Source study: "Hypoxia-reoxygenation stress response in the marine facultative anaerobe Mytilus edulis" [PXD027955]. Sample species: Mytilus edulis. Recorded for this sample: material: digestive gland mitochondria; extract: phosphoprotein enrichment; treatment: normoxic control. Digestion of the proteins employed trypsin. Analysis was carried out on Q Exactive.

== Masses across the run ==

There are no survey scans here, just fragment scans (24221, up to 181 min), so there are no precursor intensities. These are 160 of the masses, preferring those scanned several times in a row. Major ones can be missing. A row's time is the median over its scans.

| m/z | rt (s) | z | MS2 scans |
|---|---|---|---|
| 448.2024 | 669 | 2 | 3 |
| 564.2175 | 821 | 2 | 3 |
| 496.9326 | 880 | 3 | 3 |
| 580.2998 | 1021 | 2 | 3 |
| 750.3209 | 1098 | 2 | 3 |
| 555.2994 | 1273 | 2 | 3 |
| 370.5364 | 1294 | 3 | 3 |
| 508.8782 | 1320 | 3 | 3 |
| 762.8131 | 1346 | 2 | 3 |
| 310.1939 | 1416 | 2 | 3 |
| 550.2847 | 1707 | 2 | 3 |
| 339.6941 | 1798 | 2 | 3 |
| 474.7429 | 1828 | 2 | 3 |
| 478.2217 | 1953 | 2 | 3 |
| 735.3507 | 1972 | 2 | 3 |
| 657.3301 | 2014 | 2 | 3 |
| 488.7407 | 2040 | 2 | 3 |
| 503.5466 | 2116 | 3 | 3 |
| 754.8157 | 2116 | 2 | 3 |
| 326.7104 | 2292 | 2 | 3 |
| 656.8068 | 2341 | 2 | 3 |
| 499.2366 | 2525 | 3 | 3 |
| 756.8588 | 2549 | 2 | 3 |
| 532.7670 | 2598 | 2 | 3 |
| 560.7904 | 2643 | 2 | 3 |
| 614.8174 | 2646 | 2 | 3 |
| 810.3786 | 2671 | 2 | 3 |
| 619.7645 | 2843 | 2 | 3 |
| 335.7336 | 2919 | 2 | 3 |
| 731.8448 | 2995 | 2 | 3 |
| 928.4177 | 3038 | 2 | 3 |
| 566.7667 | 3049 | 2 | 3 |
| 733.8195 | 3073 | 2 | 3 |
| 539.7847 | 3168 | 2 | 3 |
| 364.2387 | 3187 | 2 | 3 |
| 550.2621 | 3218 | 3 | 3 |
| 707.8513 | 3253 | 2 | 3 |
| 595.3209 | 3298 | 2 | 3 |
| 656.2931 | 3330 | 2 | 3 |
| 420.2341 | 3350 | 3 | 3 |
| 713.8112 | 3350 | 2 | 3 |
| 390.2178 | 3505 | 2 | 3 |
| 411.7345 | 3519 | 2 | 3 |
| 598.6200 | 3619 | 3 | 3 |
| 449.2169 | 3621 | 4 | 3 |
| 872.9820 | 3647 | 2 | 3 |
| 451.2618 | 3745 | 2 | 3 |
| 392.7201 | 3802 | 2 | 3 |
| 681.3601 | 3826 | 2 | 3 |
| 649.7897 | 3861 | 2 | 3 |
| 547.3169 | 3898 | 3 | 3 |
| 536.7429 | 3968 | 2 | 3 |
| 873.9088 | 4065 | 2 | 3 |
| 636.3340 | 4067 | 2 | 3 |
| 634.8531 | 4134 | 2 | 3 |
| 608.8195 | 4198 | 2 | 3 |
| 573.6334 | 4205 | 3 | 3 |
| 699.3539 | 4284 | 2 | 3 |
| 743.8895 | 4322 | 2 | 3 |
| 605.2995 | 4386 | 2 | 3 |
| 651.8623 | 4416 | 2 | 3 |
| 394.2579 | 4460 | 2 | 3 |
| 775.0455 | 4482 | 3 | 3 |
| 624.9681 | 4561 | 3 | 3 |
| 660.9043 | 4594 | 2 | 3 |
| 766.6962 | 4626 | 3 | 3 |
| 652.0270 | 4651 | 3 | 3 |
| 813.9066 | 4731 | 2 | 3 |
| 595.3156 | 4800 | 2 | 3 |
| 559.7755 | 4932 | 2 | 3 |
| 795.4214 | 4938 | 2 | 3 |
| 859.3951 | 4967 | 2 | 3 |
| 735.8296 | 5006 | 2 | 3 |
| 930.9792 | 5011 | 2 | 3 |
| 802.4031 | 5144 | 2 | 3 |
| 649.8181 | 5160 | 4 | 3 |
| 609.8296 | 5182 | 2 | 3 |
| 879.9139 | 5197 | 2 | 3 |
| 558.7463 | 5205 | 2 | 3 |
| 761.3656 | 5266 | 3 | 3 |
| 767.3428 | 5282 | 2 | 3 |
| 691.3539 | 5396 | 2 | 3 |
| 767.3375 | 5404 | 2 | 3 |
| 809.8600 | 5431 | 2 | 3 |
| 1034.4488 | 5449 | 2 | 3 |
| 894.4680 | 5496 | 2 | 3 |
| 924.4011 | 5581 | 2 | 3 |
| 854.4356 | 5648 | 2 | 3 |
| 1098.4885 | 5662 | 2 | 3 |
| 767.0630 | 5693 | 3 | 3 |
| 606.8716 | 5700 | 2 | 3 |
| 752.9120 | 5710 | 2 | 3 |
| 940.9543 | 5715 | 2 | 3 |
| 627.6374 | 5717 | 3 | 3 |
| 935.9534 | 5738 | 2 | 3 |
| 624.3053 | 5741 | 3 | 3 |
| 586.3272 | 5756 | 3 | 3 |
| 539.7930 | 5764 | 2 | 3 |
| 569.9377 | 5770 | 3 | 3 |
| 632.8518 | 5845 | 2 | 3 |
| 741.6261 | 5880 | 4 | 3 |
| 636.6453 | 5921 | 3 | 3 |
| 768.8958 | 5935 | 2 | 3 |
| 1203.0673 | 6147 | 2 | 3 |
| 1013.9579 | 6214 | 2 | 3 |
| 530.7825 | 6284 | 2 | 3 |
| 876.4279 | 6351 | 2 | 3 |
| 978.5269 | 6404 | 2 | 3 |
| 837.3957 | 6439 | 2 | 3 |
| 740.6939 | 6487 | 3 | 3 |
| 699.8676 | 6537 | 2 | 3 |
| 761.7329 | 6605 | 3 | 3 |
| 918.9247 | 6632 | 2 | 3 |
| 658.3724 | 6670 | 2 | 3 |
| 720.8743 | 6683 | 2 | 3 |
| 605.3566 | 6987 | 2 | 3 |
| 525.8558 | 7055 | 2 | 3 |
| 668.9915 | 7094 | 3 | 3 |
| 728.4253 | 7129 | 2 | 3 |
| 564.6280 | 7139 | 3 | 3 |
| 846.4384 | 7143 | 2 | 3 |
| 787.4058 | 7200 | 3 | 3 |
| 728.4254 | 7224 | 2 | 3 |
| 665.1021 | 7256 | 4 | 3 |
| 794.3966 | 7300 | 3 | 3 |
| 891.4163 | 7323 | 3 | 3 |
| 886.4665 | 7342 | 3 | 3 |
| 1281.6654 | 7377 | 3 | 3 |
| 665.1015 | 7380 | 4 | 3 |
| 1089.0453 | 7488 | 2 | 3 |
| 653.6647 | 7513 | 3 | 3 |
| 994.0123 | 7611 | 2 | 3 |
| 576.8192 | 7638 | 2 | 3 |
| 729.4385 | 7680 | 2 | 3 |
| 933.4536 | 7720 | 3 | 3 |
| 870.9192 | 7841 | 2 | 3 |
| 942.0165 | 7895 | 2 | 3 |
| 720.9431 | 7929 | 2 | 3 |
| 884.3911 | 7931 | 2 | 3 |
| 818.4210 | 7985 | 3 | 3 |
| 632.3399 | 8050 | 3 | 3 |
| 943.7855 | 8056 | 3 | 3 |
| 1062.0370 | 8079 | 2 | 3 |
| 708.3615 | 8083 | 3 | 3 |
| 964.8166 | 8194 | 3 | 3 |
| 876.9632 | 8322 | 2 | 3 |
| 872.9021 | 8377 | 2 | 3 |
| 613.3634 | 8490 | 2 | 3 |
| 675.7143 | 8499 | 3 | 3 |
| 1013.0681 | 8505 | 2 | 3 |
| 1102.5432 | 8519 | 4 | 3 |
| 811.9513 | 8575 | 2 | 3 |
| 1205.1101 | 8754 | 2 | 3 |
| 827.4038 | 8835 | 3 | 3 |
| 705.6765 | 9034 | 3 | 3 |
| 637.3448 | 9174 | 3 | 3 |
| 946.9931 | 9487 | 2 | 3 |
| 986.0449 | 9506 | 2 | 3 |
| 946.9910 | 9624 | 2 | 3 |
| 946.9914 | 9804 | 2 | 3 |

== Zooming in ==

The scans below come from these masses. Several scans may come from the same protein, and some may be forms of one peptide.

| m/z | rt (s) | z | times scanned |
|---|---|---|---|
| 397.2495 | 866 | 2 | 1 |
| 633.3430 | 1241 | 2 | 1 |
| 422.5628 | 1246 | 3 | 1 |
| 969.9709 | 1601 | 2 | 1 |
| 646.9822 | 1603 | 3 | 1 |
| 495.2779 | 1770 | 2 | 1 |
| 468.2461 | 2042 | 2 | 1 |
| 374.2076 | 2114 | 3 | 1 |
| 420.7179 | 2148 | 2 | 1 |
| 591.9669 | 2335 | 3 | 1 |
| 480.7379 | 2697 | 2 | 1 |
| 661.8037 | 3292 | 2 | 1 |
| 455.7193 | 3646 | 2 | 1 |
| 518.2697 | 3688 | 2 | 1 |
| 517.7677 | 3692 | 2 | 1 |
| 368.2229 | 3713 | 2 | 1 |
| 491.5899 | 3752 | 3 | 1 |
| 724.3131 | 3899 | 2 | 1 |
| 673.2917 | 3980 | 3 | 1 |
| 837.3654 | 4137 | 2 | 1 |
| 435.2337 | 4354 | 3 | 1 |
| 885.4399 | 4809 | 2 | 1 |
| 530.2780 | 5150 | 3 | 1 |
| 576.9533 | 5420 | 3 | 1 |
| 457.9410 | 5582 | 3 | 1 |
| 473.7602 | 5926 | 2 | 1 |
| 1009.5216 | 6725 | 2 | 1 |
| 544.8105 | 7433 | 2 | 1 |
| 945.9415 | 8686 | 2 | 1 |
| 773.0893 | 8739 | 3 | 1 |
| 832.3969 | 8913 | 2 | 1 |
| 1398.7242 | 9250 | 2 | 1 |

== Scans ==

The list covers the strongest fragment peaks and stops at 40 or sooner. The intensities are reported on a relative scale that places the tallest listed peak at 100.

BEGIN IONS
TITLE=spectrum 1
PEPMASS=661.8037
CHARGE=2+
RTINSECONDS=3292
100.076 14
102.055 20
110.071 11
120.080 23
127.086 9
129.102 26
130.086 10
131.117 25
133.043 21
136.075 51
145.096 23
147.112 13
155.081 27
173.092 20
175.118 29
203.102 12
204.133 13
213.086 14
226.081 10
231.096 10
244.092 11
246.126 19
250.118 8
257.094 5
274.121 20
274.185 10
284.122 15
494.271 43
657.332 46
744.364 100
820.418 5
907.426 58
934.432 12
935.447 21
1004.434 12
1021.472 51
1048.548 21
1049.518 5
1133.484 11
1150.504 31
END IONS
Leading candidate: ATENYSYGYVR (secure, 99%)
From: SLC30A5_7 (MEDL_24828, A0A8S3RVP8)
Fragment matches: 744.364: y6 | 907.426: y7 | 136.075: immonium Y | 1021.472: y8 | 657.332: y5 | 494.271: y4 | 1150.504: y9 | 175.118: y1 | 155.081: b2-H2O | 145.096: a2 | 102.055: immonium E | 173.092: b2 | 284.122: b3-H2O | 213.086: int TE-H2O | 1004.434: y8-NH3 | 203.102: int TE-CO | 1133.484: y9-NH3 | 244.092: int EN | 226.081: int EN-H2O | 274.185: y2 | 231.096: int TE

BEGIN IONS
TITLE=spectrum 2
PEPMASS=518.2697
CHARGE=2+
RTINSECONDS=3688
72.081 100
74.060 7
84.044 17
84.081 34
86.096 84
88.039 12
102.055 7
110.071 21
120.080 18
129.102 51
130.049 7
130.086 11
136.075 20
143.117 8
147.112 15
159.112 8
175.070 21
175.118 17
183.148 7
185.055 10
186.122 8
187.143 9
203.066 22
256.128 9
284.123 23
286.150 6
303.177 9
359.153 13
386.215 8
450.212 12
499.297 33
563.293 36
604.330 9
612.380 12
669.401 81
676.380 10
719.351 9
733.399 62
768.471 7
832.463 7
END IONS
Leading candidate: DSVGILM[Oxidation]QR via the M+1 peak (secure, 99%)
From: SLC30A5_7 (MEDL_24828, A0A8S3RVP8)
Fragment matches: 72.081: immonium V | 86.096: immonium L/I | 669.401: y6-CH4SO | 733.399: y6 | 563.293: y4 | 499.297: y4-CH4SO | 284.123: b3-H2O | 203.066: b2 | 175.070: a2 | 175.118: y1 | 84.044: immonium Q-NH3 | 359.153: b4 | 450.212: y3 | 88.039: a1 | 612.380: y5-CH4SO | 185.055: b2-H2O | 676.380: y5 | 303.177: y2 | 386.215: y3-CH4SO | 832.463: y7 | 768.471: y7-CH4SO | 286.150: y2-NH3

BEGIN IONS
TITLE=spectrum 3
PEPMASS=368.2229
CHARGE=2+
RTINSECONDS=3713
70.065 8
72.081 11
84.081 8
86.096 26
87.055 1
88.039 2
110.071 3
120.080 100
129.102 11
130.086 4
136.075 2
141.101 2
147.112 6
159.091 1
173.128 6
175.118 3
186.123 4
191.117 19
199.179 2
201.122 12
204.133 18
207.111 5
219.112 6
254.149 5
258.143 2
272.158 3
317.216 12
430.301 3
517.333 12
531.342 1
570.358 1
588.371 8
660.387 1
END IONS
Leading candidate: FASLLGK (uncertain, 50%); or FASLIGK (uncertain, 50%)
These differ only by I and L, which have the same mass.
From: FAD dependent oxidoreductase domain-containing protein (MEDL_7710, A0A8S3QAD1)
Fragment matches under the best match: 120.080: immonium F | 86.096: immonium L/I | 191.117: a2 | 204.133: y2 | 517.333: y5 | 201.122: int SL | 317.216: y3 | 129.102: y1-H2O | 84.081: immonium K-NH3 | 588.371: y6 | 147.112: y1 | 173.128: int SL-CO | 219.112: b2 | 254.149: int ASL-H2O | 186.123: y2-H2O | 130.086: y1-NH3 | 272.158: int ASL | 430.301: y4 | 570.358: y6-H2O

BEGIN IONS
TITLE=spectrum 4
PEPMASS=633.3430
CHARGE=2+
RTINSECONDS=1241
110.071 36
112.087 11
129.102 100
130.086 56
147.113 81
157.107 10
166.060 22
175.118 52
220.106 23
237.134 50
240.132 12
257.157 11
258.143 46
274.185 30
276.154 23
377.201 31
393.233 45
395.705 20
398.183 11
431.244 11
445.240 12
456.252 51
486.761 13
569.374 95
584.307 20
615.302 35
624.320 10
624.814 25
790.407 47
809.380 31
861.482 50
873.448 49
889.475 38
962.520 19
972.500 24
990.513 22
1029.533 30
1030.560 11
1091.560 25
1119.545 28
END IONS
Leading candidate: VHRPGWGVTEK (secure, 99%)
From: SLC30A5_7 (MEDL_24828, A0A8S3RVP8)
Fragment matches: 129.102: y1-H2O | 147.113: y1 | 130.086: y1-NH3 | 237.134: b2 | 861.482: a8 | 873.448: y8 | 790.407: b7 | 258.143: y2-H2O | 393.233: b3 | 889.475: b8 | 110.071: immonium H | 377.201: y3 | 1029.533: y9 | 1119.545: b10 | 624.814: p-NH3++ | 972.500: b9-H2O | 276.154: y2 | 990.513: b9 | 395.705: b7++ | 962.520: a9 | 486.761: b9-H2O++ | 445.240: b8++ | 112.087: immonium R-NH3 | 398.183: int PGWG

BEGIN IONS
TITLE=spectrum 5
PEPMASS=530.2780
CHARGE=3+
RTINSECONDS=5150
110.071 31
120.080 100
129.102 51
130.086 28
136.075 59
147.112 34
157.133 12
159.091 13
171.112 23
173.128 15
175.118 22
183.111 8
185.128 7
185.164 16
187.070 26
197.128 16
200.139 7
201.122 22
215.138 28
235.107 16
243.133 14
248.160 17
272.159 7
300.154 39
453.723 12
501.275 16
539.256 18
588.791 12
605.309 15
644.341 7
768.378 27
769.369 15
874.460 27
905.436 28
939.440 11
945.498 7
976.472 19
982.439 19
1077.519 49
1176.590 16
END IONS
Leading candidate: LGELVTAHYEDLTK (secure, 99%)
From: Exocyst complex component Sec8 (MEDL_37198, A0A8S3STY9)
Fragment matches: 136.075: immonium Y | 129.102: y1-H2O | 1077.519: y9 | 300.154: b3 | 147.112: y1 | 110.071: immonium H | 905.436: y7 | 130.086: y1-NH3 | 215.138: int LT | 768.378: y6 | 187.070: int GE | 171.112: b2 | 201.122: int VT | 976.472: y8 | 539.256: y9++ | 248.160: y2 | 1176.590: y10 | 197.128: int LT-H2O | 173.128: int VT-CO | 605.309: y5 | 243.133: int EL | 588.791: y10++ | 183.111: int VT-H2O | 272.159: a3

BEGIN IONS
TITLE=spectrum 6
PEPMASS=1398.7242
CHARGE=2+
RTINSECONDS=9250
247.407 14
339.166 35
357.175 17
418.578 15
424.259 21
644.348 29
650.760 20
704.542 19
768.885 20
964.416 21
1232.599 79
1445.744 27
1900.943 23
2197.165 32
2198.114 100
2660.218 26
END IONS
Leading candidate: ELNIEPAEVEN[Deamidated]LLVSC[Carbamidomethyl]ILDNAINGR (uncertain, 45%); or ELNIEPAEVENLLVSC[Carbamidomethyl]ILDNAINGR via the M+1 peak (outside chance, 15%)
The 1 Da shift has two readings: isotope or deamidation.
From: COP9 signalosome complex subunit 2 (MEDL_5349, A0A8S3Q247), if the peptide is right
Fragment matches under the best match: 2198.114: y20 | 1232.599: y11 | 339.166: b3-H2O | 644.348: y6 | 1900.943: y17 | 357.175: b3

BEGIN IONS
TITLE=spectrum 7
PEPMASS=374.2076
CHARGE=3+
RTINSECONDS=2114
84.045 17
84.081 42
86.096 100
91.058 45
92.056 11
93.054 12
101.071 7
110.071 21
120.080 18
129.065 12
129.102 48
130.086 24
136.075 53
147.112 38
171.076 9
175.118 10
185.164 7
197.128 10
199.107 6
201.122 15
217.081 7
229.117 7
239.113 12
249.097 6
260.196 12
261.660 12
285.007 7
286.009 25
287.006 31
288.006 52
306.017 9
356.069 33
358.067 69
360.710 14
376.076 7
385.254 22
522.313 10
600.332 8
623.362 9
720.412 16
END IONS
Leading candidate: TDLAPTHPIR (probable, 95%)
From: 14-3-3 protein epsilon (MEDL_53474, A0A8S3UF93)
Fragment matches: 86.096: immonium L/I | 385.254: y3 | 110.071: immonium H | 720.412: y6 | 360.710: y6++ | 261.660: y4++ | 175.118: y1 | 522.313: y4 | 623.362: y5 | 217.081: b2

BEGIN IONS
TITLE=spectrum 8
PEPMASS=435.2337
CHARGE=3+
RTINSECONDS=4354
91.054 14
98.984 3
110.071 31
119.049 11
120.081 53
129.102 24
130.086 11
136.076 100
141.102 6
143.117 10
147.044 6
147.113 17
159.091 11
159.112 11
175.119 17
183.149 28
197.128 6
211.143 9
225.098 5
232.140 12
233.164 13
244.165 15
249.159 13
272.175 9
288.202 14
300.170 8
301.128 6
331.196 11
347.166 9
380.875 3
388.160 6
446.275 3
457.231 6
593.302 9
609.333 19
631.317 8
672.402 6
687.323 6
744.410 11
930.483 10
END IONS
Leading candidate: YPIWIYHSPK (secure, 99%)
From: FAD dependent oxidoreductase domain-containing protein (MEDL_7710, A0A8S3QAD1)
Fragment matches: 136.076: immonium Y | 110.071: immonium H | 183.149: int PI-CO | 129.102: y1-H2O | 147.113: y1 | 244.165: y2 | 159.091: immonium W | 331.196: y3 | 130.086: y1-NH3 | 744.410: y6 | 930.483: y7 | 211.143: int PI | 272.175: int IW-CO | 631.317: y5 | 300.170: int IW | 457.231: y7-NH3++ | 388.160: int YHS | 301.128: int YH | 225.098: int HS | 380.875: y9+++

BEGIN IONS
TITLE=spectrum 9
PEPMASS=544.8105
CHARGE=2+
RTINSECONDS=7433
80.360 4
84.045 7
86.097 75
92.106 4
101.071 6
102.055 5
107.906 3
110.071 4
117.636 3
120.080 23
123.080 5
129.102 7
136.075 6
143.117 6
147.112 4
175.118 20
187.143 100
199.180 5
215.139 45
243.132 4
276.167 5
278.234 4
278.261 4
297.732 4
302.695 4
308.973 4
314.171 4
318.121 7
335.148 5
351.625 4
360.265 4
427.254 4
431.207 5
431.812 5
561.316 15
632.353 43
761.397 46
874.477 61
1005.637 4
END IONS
Leading candidate: TLLEALLC[Carbamidomethyl]R (secure, 99%)
From: G protein-coupled receptor kinase (MEDL_19273, A0A8S3R882)
Fragment matches: 187.143: a2 | 86.097: immonium L/I | 874.477: y7 | 761.397: y6 | 215.139: b2 | 632.353: y5 | 175.118: y1 | 561.316: y4 | 318.121: y2-NH3 | 84.045: immonium E-H2O | 431.207: y3-NH3 | 335.148: y2 | 102.055: immonium E | 314.171: int LEA | 243.132: int LE | 427.254: int LLEA

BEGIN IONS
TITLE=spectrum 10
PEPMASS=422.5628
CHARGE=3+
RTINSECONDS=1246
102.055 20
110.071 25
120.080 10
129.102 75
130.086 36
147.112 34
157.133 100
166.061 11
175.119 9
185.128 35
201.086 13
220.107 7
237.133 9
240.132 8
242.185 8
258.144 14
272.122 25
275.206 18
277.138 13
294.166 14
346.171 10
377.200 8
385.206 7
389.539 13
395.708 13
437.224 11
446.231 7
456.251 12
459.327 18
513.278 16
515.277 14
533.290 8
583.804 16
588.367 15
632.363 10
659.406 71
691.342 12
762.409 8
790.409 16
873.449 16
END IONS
The same neutral mass as scan 4, in a different charge state and at about the same time. Recurring here: that scan's b2, b7, b7++, y1, y3 and y8.
Leading candidate: VHRPGWGVTEK (secure, 99%)
From: SLC30A5_7 (MEDL_24828, A0A8S3RVP8)
Fragment matches: 129.102: y1-H2O | 130.086: y1-NH3 | 147.112: y1 | 110.071: immonium H | 102.055: immonium E | 873.449: y8 | 790.409: b7 | 583.804: y10++ | 515.277: y9++ | 258.144: y2-H2O | 389.539: y10+++ | 395.708: b7++ | 437.224: y8++ | 237.133: b2 | 762.409: a7 | 377.200: y3 | 533.290: y5

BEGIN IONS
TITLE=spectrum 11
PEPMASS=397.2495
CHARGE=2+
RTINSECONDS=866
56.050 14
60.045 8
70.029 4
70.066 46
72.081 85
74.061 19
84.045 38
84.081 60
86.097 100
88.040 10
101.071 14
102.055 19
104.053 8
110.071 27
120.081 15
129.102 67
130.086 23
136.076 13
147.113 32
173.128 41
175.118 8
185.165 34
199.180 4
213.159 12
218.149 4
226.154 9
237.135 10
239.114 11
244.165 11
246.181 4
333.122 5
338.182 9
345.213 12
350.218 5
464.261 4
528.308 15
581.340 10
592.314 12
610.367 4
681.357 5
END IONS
Leading candidate: VLVHTPK (probable, 95%)
From: FAD dependent oxidoreductase domain-containing protein (MEDL_7710, A0A8S3QAD1)
Fragment matches: 86.097: immonium L/I | 72.081: immonium V | 129.102: y1-H2O | 84.081: immonium K-NH3 | 70.066: immonium P | 185.165: a2 | 147.113: y1 | 110.071: immonium H | 130.086: y1-NH3 | 74.061: immonium T | 213.159: b2 | 345.213: y3 | 244.165: y2 | 239.114: int HT | 237.135: int VH | 581.340: y5 | 226.154: y2-H2O | 338.182: int VHT | 350.218: int LVH | 464.261: y4-H2O

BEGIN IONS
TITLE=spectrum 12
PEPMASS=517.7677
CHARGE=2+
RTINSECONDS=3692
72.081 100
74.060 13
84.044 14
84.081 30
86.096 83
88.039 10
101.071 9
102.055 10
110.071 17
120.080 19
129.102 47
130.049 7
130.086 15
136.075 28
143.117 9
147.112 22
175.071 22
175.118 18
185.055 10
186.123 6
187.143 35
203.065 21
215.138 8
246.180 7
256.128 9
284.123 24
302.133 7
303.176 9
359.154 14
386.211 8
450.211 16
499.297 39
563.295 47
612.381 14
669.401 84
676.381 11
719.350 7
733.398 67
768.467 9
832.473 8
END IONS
Leading candidate: DSVGILM[Oxidation]QR (secure, 99%)
From: SLC30A5_7 (MEDL_24828, A0A8S3RVP8)
Fragment matches: 72.081: immonium V | 669.401: y6-CH4SO | 86.096: immonium L/I | 733.398: y6 | 563.295: y4 | 499.297: y4-CH4SO | 284.123: b3-H2O | 175.071: a2 | 203.065: b2 | 175.118: y1 | 450.211: y3 | 612.381: y5-CH4SO | 359.154: b4 | 84.044: immonium Q-NH3 | 676.381: y5 | 185.055: b2-H2O | 88.039: a1 | 768.467: y7-CH4SO | 303.176: y2 | 101.071: immonium Q | 386.211: y3-CH4SO | 832.473: y7 | 302.133: b3

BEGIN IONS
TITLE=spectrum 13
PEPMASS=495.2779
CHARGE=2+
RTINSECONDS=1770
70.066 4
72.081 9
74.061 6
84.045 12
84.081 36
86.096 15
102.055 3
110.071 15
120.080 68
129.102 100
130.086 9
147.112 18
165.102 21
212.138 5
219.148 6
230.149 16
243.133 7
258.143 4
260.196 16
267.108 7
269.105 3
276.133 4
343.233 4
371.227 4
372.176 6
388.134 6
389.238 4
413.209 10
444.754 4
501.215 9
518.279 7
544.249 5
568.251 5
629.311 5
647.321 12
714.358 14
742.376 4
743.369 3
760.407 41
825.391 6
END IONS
Leading candidate: TKIEEELK (secure, 99%)
From: 14-3-3 protein epsilon (MEDL_53474, A0A8S3UF93)
Fragment matches: 129.102: y1-H2O | 760.407: y6 | 84.081: immonium K-NH3 | 147.112: y1 | 230.149: b2 | 260.196: y2 | 86.096: immonium L/I | 84.045: immonium E-H2O | 647.321: y5 | 501.215: int IEEE | 130.086: y1-NH3 | 518.279: y4 | 74.061: a1 | 388.134: int EEE | 372.176: int IEE | 629.311: y5-H2O | 212.138: b2-H2O | 444.754: y7++ | 389.238: y3 | 343.233: b3 | 371.227: y3-H2O | 102.055: immonium E

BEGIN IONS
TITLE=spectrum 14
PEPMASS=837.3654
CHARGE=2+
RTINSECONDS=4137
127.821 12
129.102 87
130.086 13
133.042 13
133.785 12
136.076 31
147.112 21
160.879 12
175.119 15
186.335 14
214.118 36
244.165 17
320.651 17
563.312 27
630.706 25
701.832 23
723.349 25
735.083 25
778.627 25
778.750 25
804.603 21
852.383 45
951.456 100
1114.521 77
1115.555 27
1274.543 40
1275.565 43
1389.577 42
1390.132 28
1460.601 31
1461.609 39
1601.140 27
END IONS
Leading candidate: VNADC[Carbamidomethyl]YVEC[Carbamidomethyl]SSLTR (secure, 99%)
From: CDC42 (MEDL_1716, A0A8S3PQX7)
Fragment matches: 951.456: y8 | 1114.521: y9 | 852.383: y7 | 1389.577: y11 | 1274.543: y10 | 1461.609: y12 isotope | 214.118: b2 | 136.076: immonium Y | 1460.601: y12 | 563.312: y5 | 723.349: y6 | 175.119: y1 | 133.042: immonium C(cam)

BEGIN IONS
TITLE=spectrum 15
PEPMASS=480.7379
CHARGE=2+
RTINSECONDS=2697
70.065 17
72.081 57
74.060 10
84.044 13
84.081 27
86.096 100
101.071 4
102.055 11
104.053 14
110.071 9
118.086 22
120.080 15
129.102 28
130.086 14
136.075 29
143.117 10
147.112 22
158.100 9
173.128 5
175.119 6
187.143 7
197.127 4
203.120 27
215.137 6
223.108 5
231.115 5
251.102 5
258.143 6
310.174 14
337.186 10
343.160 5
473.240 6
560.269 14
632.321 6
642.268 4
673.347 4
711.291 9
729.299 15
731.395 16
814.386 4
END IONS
Leading candidate: EGTLSYYK (secure, 99%)
From: COL4A3BP (MEDL_54566, A0A8S3UES1)
Fragment matches: 86.096: immonium L/I | 136.075: immonium Y | 129.102: y1-H2O | 84.081: immonium K-NH3 | 147.112: y1 | 310.174: y2 | 560.269: y4 | 130.086: y1-NH3 | 84.044: immonium E-H2O | 102.055: a1 | 74.060: immonium T | 337.186: y5++ | 473.240: y3 | 814.386: y7-NH3 | 673.347: y5

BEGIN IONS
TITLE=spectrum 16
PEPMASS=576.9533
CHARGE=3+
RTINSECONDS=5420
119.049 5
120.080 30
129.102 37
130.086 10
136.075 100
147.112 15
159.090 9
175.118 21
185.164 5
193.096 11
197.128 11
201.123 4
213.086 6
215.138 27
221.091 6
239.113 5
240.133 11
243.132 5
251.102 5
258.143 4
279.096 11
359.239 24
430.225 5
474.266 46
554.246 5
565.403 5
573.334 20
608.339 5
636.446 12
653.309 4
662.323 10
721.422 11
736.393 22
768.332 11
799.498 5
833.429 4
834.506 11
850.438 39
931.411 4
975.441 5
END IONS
Leading candidate: ELYDTEKNYVDALR (secure, 99%)
From: VAV (MEDL_67046, A0A8S3VDH0)
Fragment matches: 136.075: immonium Y | 474.266: y4 | 850.438: y7 | 215.138: a2 | 359.239: y3 | 736.393: y6 | 175.118: y1 | 573.334: y5 | 279.096: int YD | 240.133: int EK-H2O | 662.323: y11++ | 243.132: b2 | 975.441: b8-H2O | 251.102: int YD-CO | 258.143: int EK

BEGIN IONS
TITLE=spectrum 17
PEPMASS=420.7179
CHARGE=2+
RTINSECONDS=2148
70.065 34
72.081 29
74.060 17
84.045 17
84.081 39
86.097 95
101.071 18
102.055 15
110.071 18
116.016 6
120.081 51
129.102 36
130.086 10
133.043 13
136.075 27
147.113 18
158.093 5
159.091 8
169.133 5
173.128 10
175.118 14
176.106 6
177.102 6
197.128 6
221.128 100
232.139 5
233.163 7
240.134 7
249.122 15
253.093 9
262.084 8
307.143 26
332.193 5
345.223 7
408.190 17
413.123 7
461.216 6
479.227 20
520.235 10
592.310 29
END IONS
Leading candidate: TFLATC[Carbamidomethyl]K (secure, 99%)
From: VAV (MEDL_67046, A0A8S3VDH0)
Fragment matches: 221.128: a2 | 86.097: immonium L/I | 120.081: immonium F | 84.081: immonium K-NH3 | 129.102: y1-H2O | 592.310: y5 | 307.143: y2 | 479.227: y4 | 147.113: y1 | 408.190: y3 | 74.060: a1 | 249.122: b2 | 133.043: immonium C(cam) | 130.086: y1-NH3 | 262.084: int TC[Carbamidomethyl] | 461.216: y4-H2O

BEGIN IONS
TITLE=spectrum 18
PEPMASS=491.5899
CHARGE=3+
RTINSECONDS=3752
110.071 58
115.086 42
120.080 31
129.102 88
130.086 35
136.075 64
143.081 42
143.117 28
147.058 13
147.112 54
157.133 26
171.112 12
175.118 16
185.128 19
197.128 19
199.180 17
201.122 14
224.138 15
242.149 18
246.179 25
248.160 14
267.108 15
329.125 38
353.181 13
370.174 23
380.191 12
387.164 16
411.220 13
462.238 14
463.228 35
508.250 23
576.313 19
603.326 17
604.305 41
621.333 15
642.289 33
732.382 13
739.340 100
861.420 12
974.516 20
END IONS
Leading candidate: QIEHLLPGC[Propionamide]YTK (favoured, 75%)
From: SLC30A5_7 (MEDL_24828, A0A8S3RVP8), if the peptide is right
Fragment matches: 739.340: y6 | 129.102: y1-H2O | 136.075: immonium Y | 110.071: immonium H | 147.112: y1 | 604.305: b5-NH3 | 329.125: int PGC[Propionamide] | 130.086: y1-NH3 | 642.289: y5 | 370.174: y6++ | 508.250: b4 | 242.149: b2 | 603.326: b5-H2O | 267.108: int EH | 224.138: b2-H2O | 621.333: b5 | 248.160: y2 | 353.181: b3-H2O | 411.220: y3 | 380.191: int IEH

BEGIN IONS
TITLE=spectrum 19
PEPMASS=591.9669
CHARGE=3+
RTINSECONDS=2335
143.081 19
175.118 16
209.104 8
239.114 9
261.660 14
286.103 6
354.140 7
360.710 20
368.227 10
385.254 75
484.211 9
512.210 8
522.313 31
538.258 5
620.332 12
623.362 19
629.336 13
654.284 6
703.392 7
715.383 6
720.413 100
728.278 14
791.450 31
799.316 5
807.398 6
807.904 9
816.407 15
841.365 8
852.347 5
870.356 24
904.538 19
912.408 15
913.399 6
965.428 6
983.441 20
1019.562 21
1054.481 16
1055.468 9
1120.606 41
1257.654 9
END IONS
Relative to scan 7, the neutral mass is about 653.28 Da heavier. The peaks in common include scan 7's y1, y3, y4, y4++, y5, y6 and y6++. Moved by the same mass: that scan's b2 to 870.356 (b9 here).
Leading candidate: AASDTAHTDLAPTHPIR (secure, 99%)
From: 14-3-3 protein epsilon (MEDL_53474, A0A8S3UF93)
Fragment matches: 720.413: y6 | 385.254: y3 | 1120.606: y10 | 522.313: y4 | 791.450: y7 | 870.356: b9 | 1019.562: y9 | 983.441: b10 | 360.710: y6++ | 623.362: y5 | 143.081: b2 | 904.538: y8 | 175.118: y1 | 1054.481: b11 | 816.407: y15++ | 261.660: y4++ | 629.336: y11++ | 620.332: y11-H2O++ | 368.227: y3-NH3 | 807.904: y15-H2O++ isotope | 239.114: int HT | 209.104: int AH | 703.392: y6-NH3 | 354.140: int HTD | 965.428: b10-H2O | 807.398: y15-H2O++ | 715.383: y13++ | 654.284: b7 | 852.347: b9-H2O

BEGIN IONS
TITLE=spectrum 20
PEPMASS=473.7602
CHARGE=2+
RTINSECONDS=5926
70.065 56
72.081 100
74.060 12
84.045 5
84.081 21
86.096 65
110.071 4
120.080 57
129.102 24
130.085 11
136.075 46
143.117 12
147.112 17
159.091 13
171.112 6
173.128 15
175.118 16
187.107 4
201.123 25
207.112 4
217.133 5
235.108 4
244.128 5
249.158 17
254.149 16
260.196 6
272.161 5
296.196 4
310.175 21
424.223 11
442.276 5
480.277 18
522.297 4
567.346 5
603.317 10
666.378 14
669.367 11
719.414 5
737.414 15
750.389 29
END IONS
Leading candidate: no confident match

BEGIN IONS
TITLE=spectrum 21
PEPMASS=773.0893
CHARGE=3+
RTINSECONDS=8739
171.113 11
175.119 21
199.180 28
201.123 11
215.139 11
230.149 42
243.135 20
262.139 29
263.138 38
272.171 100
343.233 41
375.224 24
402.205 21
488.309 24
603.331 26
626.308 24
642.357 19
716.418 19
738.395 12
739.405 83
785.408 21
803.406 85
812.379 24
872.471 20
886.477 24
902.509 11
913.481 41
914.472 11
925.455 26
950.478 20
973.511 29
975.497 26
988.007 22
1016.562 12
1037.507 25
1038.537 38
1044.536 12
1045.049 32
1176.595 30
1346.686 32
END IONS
Leading candidate: TKIEEELKGIC[Carbamidomethyl]NSVLDILDK (probable, 90%)
From: 14-3-3 protein epsilon (MEDL_53474, A0A8S3UF93)
Fragment matches: 230.149: b2 | 343.233: b3 | 1346.686: y12 | 1176.595: y10 | 262.139: y2 | 603.331: y5 | 488.309: y4 | 375.224: y3 | 988.007: y17++ | 716.418: y6 | 1016.562: y9 | 1044.536: y18++ | 902.509: y8 | 914.472: y16-H2O++

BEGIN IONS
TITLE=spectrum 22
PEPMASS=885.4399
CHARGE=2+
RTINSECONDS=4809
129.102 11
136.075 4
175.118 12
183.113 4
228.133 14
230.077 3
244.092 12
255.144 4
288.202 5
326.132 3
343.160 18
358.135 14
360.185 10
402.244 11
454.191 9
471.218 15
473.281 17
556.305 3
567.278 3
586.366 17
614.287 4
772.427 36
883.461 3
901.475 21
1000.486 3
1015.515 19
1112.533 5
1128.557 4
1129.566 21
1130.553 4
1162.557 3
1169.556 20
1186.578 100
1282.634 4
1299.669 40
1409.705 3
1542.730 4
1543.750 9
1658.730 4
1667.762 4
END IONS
Leading candidate: LNDQLGNNEGELANLR (secure, 99%)
From: Uncharacterized protein (MEDL_49925, A0A8S3TVE5)
Fragment matches: 1186.578: y11 | 1299.669: y12 | 772.427: y7 | 901.475: y8 | 1129.566: y10 | 1169.556: y11-NH3 | 1015.515: y9 | 343.160: b3 | 586.366: y5 | 473.281: y4 | 471.218: b4 | 358.135: int NDQ | 228.133: b2 | 244.092: int DQ | 175.118: y1 | 402.244: y3 | 454.191: b4-NH3 | 288.202: y2 | 1112.533: y10-NH3 | 1282.634: y12-NH3 | 1542.730: y14 | 326.132: b3-NH3 | 1409.705: y13-H2O | 230.077: int ND | 567.278: b5-NH3 | 883.461: y8-H2O

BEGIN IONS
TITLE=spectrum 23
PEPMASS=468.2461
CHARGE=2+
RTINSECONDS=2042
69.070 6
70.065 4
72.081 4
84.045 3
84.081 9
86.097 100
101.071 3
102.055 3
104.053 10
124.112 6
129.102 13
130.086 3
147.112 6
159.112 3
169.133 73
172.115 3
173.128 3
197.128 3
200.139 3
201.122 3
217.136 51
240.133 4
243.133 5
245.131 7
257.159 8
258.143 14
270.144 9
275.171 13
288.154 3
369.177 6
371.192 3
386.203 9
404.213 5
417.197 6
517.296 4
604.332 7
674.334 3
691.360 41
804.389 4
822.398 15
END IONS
Leading candidate: IMSSLEQK (secure, 99%)
From: 14-3-3 protein epsilon (MEDL_53474, A0A8S3UF93)
Fragment matches: 86.097: immonium L/I | 217.136: a2 | 691.360: y6 | 822.398: y7 | 258.143: y2-NH3 | 129.102: y1-H2O | 275.171: y2 | 104.053: immonium M | 386.203: y3-H2O | 270.144: int SSL-H2O | 84.081: immonium K-NH3 | 257.159: y2-H2O | 245.131: b2 | 604.332: y5 | 147.112: y1 | 417.197: int SSLE | 404.213: y3 | 243.133: int LE | 517.296: y4 | 804.389: y7-H2O | 84.045: immonium E-H2O | 288.154: int SSL | 130.086: y1-NH3 | 173.128: int SL-CO | 101.071: immonium Q | 201.122: int SL | 371.192: int LEQ | 674.334: y6-NH3 | 102.055: immonium E

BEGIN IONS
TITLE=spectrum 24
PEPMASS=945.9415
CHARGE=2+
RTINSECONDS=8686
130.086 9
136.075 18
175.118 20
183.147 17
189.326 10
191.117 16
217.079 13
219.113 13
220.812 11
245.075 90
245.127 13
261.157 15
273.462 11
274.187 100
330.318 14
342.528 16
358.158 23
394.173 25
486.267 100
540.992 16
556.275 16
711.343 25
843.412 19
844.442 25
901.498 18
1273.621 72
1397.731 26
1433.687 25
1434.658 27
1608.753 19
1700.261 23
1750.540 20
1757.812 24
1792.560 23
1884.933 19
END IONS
Leading candidate: DELVC[Carbamidomethyl]PFWIEDPDVR via the M+1 peak (secure, 99%)
From: chitin synthase (MEDL_55860, A0A8S3UN33)
Fragment matches: 486.267: y4 | 274.187: y2 | 245.075: b2 | 1273.621: y10 | 1757.812: y14-NH3 | 358.158: b3 | 175.118: y1 | 843.412: y7 | 217.079: a2 | 245.127: int PF

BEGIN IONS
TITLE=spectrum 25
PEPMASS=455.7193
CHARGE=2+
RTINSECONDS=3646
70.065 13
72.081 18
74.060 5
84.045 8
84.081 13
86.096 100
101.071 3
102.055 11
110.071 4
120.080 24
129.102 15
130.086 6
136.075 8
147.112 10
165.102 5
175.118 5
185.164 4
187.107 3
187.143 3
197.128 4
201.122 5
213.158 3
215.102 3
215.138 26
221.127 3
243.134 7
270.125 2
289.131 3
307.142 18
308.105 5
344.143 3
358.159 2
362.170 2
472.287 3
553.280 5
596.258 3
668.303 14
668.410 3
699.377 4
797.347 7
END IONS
Leading candidate: LEDVFC[Carbamidomethyl]K (secure, 98%)
From: VAV (MEDL_67046, A0A8S3VDH0)
Fragment matches: 86.096: immonium L/I | 215.138: a2 | 120.080: immonium F | 307.142: y2 | 72.081: immonium V | 129.102: y1-H2O | 668.303: y5 | 84.081: immonium K-NH3 | 102.055: immonium E | 147.112: y1 | 84.045: immonium E-H2O | 243.134: b2 | 797.347: y6 | 130.086: y1-NH3 | 308.105: int FC[Carbamidomethyl] | 553.280: y4 | 187.107: int DV-CO | 344.143: int EDV | 215.102: int DV | 289.131: y2-H2O | 358.159: b3 | 362.170: int DVF

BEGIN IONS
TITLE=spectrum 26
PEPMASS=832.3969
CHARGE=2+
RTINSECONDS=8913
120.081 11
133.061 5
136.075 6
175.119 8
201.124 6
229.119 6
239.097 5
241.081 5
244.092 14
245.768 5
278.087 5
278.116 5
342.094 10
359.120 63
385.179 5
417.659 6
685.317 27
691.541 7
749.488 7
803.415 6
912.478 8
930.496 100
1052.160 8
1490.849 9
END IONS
Leading candidate: DQDLFDPPDLFDVK (uncertain, 60%)
From: VAV (MEDL_67046, A0A8S3VDH0), if the peptide is right
Fragment matches: 930.496: y8 | 359.120: b3 | 685.317: int PPDLFD | 244.092: b2 | 120.081: immonium F | 342.094: b3-NH3 | 912.478: y8-H2O | 201.124: int DL-CO | 229.119: int DL

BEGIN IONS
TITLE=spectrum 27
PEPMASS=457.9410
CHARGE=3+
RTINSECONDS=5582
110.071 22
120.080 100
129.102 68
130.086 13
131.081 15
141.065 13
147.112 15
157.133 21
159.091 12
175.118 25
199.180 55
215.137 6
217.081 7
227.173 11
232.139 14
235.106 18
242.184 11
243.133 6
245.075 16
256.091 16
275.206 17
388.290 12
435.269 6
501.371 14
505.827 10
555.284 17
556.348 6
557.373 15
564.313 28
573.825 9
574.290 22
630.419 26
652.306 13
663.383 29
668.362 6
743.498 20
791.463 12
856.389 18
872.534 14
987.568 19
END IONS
Leading candidate: LIGTDELELLKK (secure, 99%)
From: Ig-like domain-containing protein (MEDL_68926, A0A8S3VIC8)
Fragment matches: 129.102: y1-H2O | 199.180: a2 | 564.313: y10-H2O++ | 630.419: y5 | 743.498: y6 | 987.568: y8 | 275.206: y2 | 147.112: y1 | 501.371: y4 | 872.534: y7 | 130.086: y1-NH3 | 388.290: y3 | 227.173: b2

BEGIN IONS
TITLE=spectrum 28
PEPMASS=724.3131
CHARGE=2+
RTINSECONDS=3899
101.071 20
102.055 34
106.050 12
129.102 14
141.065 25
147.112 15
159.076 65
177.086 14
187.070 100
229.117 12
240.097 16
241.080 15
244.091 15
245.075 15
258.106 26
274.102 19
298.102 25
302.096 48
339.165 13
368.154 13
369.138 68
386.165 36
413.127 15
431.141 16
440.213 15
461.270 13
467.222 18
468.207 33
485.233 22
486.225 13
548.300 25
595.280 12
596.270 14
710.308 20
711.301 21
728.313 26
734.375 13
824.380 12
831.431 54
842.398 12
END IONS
Leading candidate: QEQVQDLEGEDAS (secure, 99%)
From: 14-3-3 protein epsilon (MEDL_53474, A0A8S3UF93)
Fragment matches: 187.070: int EG | 369.138: b3-NH3 | 159.076: y2-H2O | 302.096: int GED | 386.165: b3 | 102.055: immonium E | 468.207: b4-NH3 | 258.106: b2 | 728.313: b6 | 485.233: b4 | 710.308: b6-H2O | 101.071: a1 | 274.102: y3-H2O | 467.222: b4-H2O | 431.141: int EGED | 240.097: b2-H2O | 241.080: b2-NH3 | 244.091: int QD | 245.075: int ED | 596.270: b5-NH3 | 177.086: y2 | 368.154: b3-H2O | 106.050: y1 | 229.117: int DL | 595.280: b5-H2O | 824.380: b7-NH3

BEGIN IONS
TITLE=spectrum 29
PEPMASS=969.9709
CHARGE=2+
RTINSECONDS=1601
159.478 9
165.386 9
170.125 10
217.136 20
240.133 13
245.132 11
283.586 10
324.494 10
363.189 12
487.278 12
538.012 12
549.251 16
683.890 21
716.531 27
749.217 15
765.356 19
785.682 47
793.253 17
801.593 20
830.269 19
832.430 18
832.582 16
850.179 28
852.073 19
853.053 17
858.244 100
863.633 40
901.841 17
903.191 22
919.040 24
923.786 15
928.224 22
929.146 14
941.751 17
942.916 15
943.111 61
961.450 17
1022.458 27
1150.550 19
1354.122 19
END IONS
Leading candidate: IMSSLEQKEESKGESEK (probable, 90%)
From: 14-3-3 protein epsilon (MEDL_53474, A0A8S3UF93)
Fragment matches: 1022.458: y9 | 217.136: a2 | 1150.550: y10 | 961.450: p-NH3++ | 549.251: y5 | 363.189: y3 | 245.132: b2

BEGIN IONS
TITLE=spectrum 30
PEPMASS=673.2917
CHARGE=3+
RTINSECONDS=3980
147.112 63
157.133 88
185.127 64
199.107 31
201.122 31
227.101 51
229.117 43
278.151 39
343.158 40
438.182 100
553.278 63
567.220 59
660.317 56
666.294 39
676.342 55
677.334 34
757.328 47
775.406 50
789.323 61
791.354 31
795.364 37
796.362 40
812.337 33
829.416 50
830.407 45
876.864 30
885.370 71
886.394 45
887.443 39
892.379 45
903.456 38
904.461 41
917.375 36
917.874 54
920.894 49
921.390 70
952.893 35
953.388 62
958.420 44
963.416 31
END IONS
Leading candidate: LAEQAERYDEM[Oxidation]VEC[Carbamidomethyl]MK (probable, 90%)
From: 14-3-3 protein epsilon (MEDL_53474, A0A8S3UF93)
Fragment matches: 438.182: y3 | 157.133: a2 | 885.370: y14-CH4SO++ | 921.390: y15-CH4SO++ isotope | 185.127: b2 | 147.112: y1 | 953.388: y15++ isotope | 567.220: y4 | 917.874: y14++ isotope | 920.894: y15-CH4SO++ | 278.151: y2 | 666.294: y5 | 917.375: y14++ | 952.893: y15++

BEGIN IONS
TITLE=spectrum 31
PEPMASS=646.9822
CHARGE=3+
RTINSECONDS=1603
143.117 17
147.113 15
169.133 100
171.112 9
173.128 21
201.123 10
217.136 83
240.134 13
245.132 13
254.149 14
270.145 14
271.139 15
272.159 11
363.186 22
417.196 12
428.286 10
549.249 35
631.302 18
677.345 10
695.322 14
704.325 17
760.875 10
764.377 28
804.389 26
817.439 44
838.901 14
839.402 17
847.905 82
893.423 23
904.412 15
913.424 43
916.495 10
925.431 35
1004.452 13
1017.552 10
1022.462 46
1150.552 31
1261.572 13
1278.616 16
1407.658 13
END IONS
Same neutral mass as scan 29, at another charge and at about the same time. The peaks in common include scan 29's b2, y3, y5, y9 and y10.
Leading candidate: IMSSLEQKEESKGESEK (secure, 99%)
From: 14-3-3 protein epsilon (MEDL_53474, A0A8S3UF93)
Fragment matches: 217.136: a2 | 847.905: y15++ | 1022.462: y9 | 913.424: y16++ | 549.249: y5 | 1150.552: y10 | 764.377: y7 | 804.389: y14++ | 893.423: y8 | 363.186: y3 | 173.128: int SL-CO | 631.302: y11-NH3++ | 839.402: y15-H2O++ isotope | 704.325: y12++ | 1278.616: y11 | 147.113: y1 | 838.901: y15-H2O++ | 695.322: y12-H2O++ | 1004.452: y9-H2O | 245.132: b2 | 1407.658: y12 | 417.196: int SSLE | 760.875: y13++ | 677.345: y6 | 201.123: int SL

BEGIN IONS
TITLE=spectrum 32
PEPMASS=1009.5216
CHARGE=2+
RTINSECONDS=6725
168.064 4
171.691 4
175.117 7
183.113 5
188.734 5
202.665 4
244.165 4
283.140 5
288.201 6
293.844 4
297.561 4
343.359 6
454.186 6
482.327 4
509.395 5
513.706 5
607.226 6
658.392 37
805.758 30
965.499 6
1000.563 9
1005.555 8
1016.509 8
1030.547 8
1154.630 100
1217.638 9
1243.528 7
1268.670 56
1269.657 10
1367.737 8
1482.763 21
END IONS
Leading candidate: ISYTADVNPGGWVPSSVLR (probable, 90%)
From: COL4A3BP (MEDL_54566, A0A8S3UES1)
Fragment matches: 1154.630: y11 | 1268.670: y12 | 658.392: y6 | 1482.763: y14 | 1000.563: y9 | 1367.737: y13 | 175.117: y1 | 288.201: y2 | 183.113: b2-H2O

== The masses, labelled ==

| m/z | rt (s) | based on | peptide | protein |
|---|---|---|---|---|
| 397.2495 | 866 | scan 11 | VLVHTPK | FAD dependent oxidoreductase domain-containing protein (A0A8S3QAD1) |
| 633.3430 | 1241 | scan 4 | VHRPGWGVTEK | SLC30A5_7 (A0A8S3RVP8) |
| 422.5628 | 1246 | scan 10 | VHRPGWGVTEK | SLC30A5_7 (A0A8S3RVP8) |
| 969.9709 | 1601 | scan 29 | IMSSLEQKEESKGESEK | 14-3-3 protein epsilon (A0A8S3UF93) |
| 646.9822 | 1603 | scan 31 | IMSSLEQKEESKGESEK | 14-3-3 protein epsilon (A0A8S3UF93) |
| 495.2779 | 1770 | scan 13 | TKIEEELK | 14-3-3 protein epsilon (A0A8S3UF93) |
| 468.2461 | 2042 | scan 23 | IMSSLEQK | 14-3-3 protein epsilon (A0A8S3UF93) |
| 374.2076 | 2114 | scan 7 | TDLAPTHPIR | 14-3-3 protein epsilon (A0A8S3UF93) |
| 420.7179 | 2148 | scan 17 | TFLATC[Carbamidomethyl]K | VAV (A0A8S3VDH0) |
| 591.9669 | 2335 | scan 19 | AASDTAHTDLAPTHPIR | 14-3-3 protein epsilon (A0A8S3UF93) |
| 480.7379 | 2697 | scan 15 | EGTLSYYK | COL4A3BP (A0A8S3UES1) |
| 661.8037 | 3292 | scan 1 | ATENYSYGYVR | SLC30A5_7 (A0A8S3RVP8) |
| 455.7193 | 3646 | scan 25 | LEDVFC[Carbamidomethyl]K | VAV (A0A8S3VDH0) |
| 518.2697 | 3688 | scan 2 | DSVGILM[Oxidation]QR via the M+1 peak | SLC30A5_7 (A0A8S3RVP8) |
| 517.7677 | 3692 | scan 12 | DSVGILM[Oxidation]QR | SLC30A5_7 (A0A8S3RVP8) |
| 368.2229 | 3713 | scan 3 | FASLLGK (I or L uncertain) | FAD dependent oxidoreductase domain-containing protein (A0A8S3QAD1) |
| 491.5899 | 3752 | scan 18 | QIEHLLPGC[Propionamide]YTK (uncertain) | SLC30A5_7 (A0A8S3RVP8), if the peptide is right |
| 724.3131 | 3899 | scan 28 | QEQVQDLEGEDAS | 14-3-3 protein epsilon (A0A8S3UF93) |
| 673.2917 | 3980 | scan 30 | LAEQAERYDEM[Oxidation]VEC[Carbamidomethyl]MK | 14-3-3 protein epsilon (A0A8S3UF93) |
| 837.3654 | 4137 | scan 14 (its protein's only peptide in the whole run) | VNADC[Carbamidomethyl]YVEC[Carbamidomethyl]SSLTR | CDC42 (A0A8S3PQX7) (rests on one peptide) |
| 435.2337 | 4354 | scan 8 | YPIWIYHSPK | FAD dependent oxidoreductase domain-containing protein (A0A8S3QAD1) |
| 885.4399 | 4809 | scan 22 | LNDQLGNNEGELANLR | Uncharacterized protein (A0A8S3TVE5) |
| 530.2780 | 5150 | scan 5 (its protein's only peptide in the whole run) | LGELVTAHYEDLTK | Exocyst complex component Sec8 (A0A8S3STY9) (rests on one peptide) |
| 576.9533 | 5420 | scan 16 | ELYDTEKNYVDALR | VAV (A0A8S3VDH0) |
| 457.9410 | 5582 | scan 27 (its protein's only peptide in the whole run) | LIGTDELELLKK | Ig-like domain-containing protein (A0A8S3VIC8) (rests on one peptide) |
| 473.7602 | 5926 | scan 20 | unlabelled | - |
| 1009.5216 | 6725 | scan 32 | ISYTADVNPGGWVPSSVLR | COL4A3BP (A0A8S3UES1) |
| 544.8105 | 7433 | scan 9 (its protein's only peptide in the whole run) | TLLEALLC[Carbamidomethyl]R | G protein-coupled receptor kinase (A0A8S3R882) (rests on one peptide) |
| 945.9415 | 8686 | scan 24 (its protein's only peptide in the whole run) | DELVC[Carbamidomethyl]PFWIEDPDVR via the M+1 peak | chitin synthase (A0A8S3UN33) (rests on one peptide) |
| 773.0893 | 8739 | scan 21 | TKIEEELKGIC[Carbamidomethyl]NSVLDILDK | 14-3-3 protein epsilon (A0A8S3UF93) |
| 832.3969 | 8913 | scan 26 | DQDLFDPPDLFDVK (uncertain) | VAV (A0A8S3VDH0), if the peptide is right |
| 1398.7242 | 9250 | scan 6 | ELNIEPAEVEN[Deamidated]LLVSC[Carbamidomethyl]ILDNAINGR (only a guess) | COP9 signalosome complex subunit 2 (A0A8S3Q247), if the peptide is right |

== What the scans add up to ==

- Scans 1, 2, 4, 10 and 12: 3 peptides of SLC30A5_7 (MEDL_24828, A0A8S3RVP8). These scans cover residues 10-20, 91-101 and 280-288 of its 368 residues. Scan 18 may belong here too.
- Scans 3, 8 and 11: 3 peptides of FAD dependent oxidoreductase domain-containing protein (MEDL_7710, A0A8S3QAD1). These scans cover residues 392-398, 450-459 and 557-563 of its 615 residues.
- Scans 7, 13, 19, 21, 23, 28, 29, 30 and 31: 8 peptides of 14-3-3 protein epsilon (MEDL_53474, A0A8S3UF93). These scans cover residues 13-28, 62-78, 87-106, 154-170 and 244-256 of its 256 residues.
- Scans 15 and 32: 2 peptides of COL4A3BP (MEDL_54566, A0A8S3UES1). These scans cover residues 58-65 and 582-600 of its 629 residues.
- Scans 16, 17 and 25: 3 peptides of VAV (MEDL_67046, A0A8S3VDH0). These scans cover residues 78-84, 214-227 and 278-284 of its 897 residues. Scan 26 may belong here too.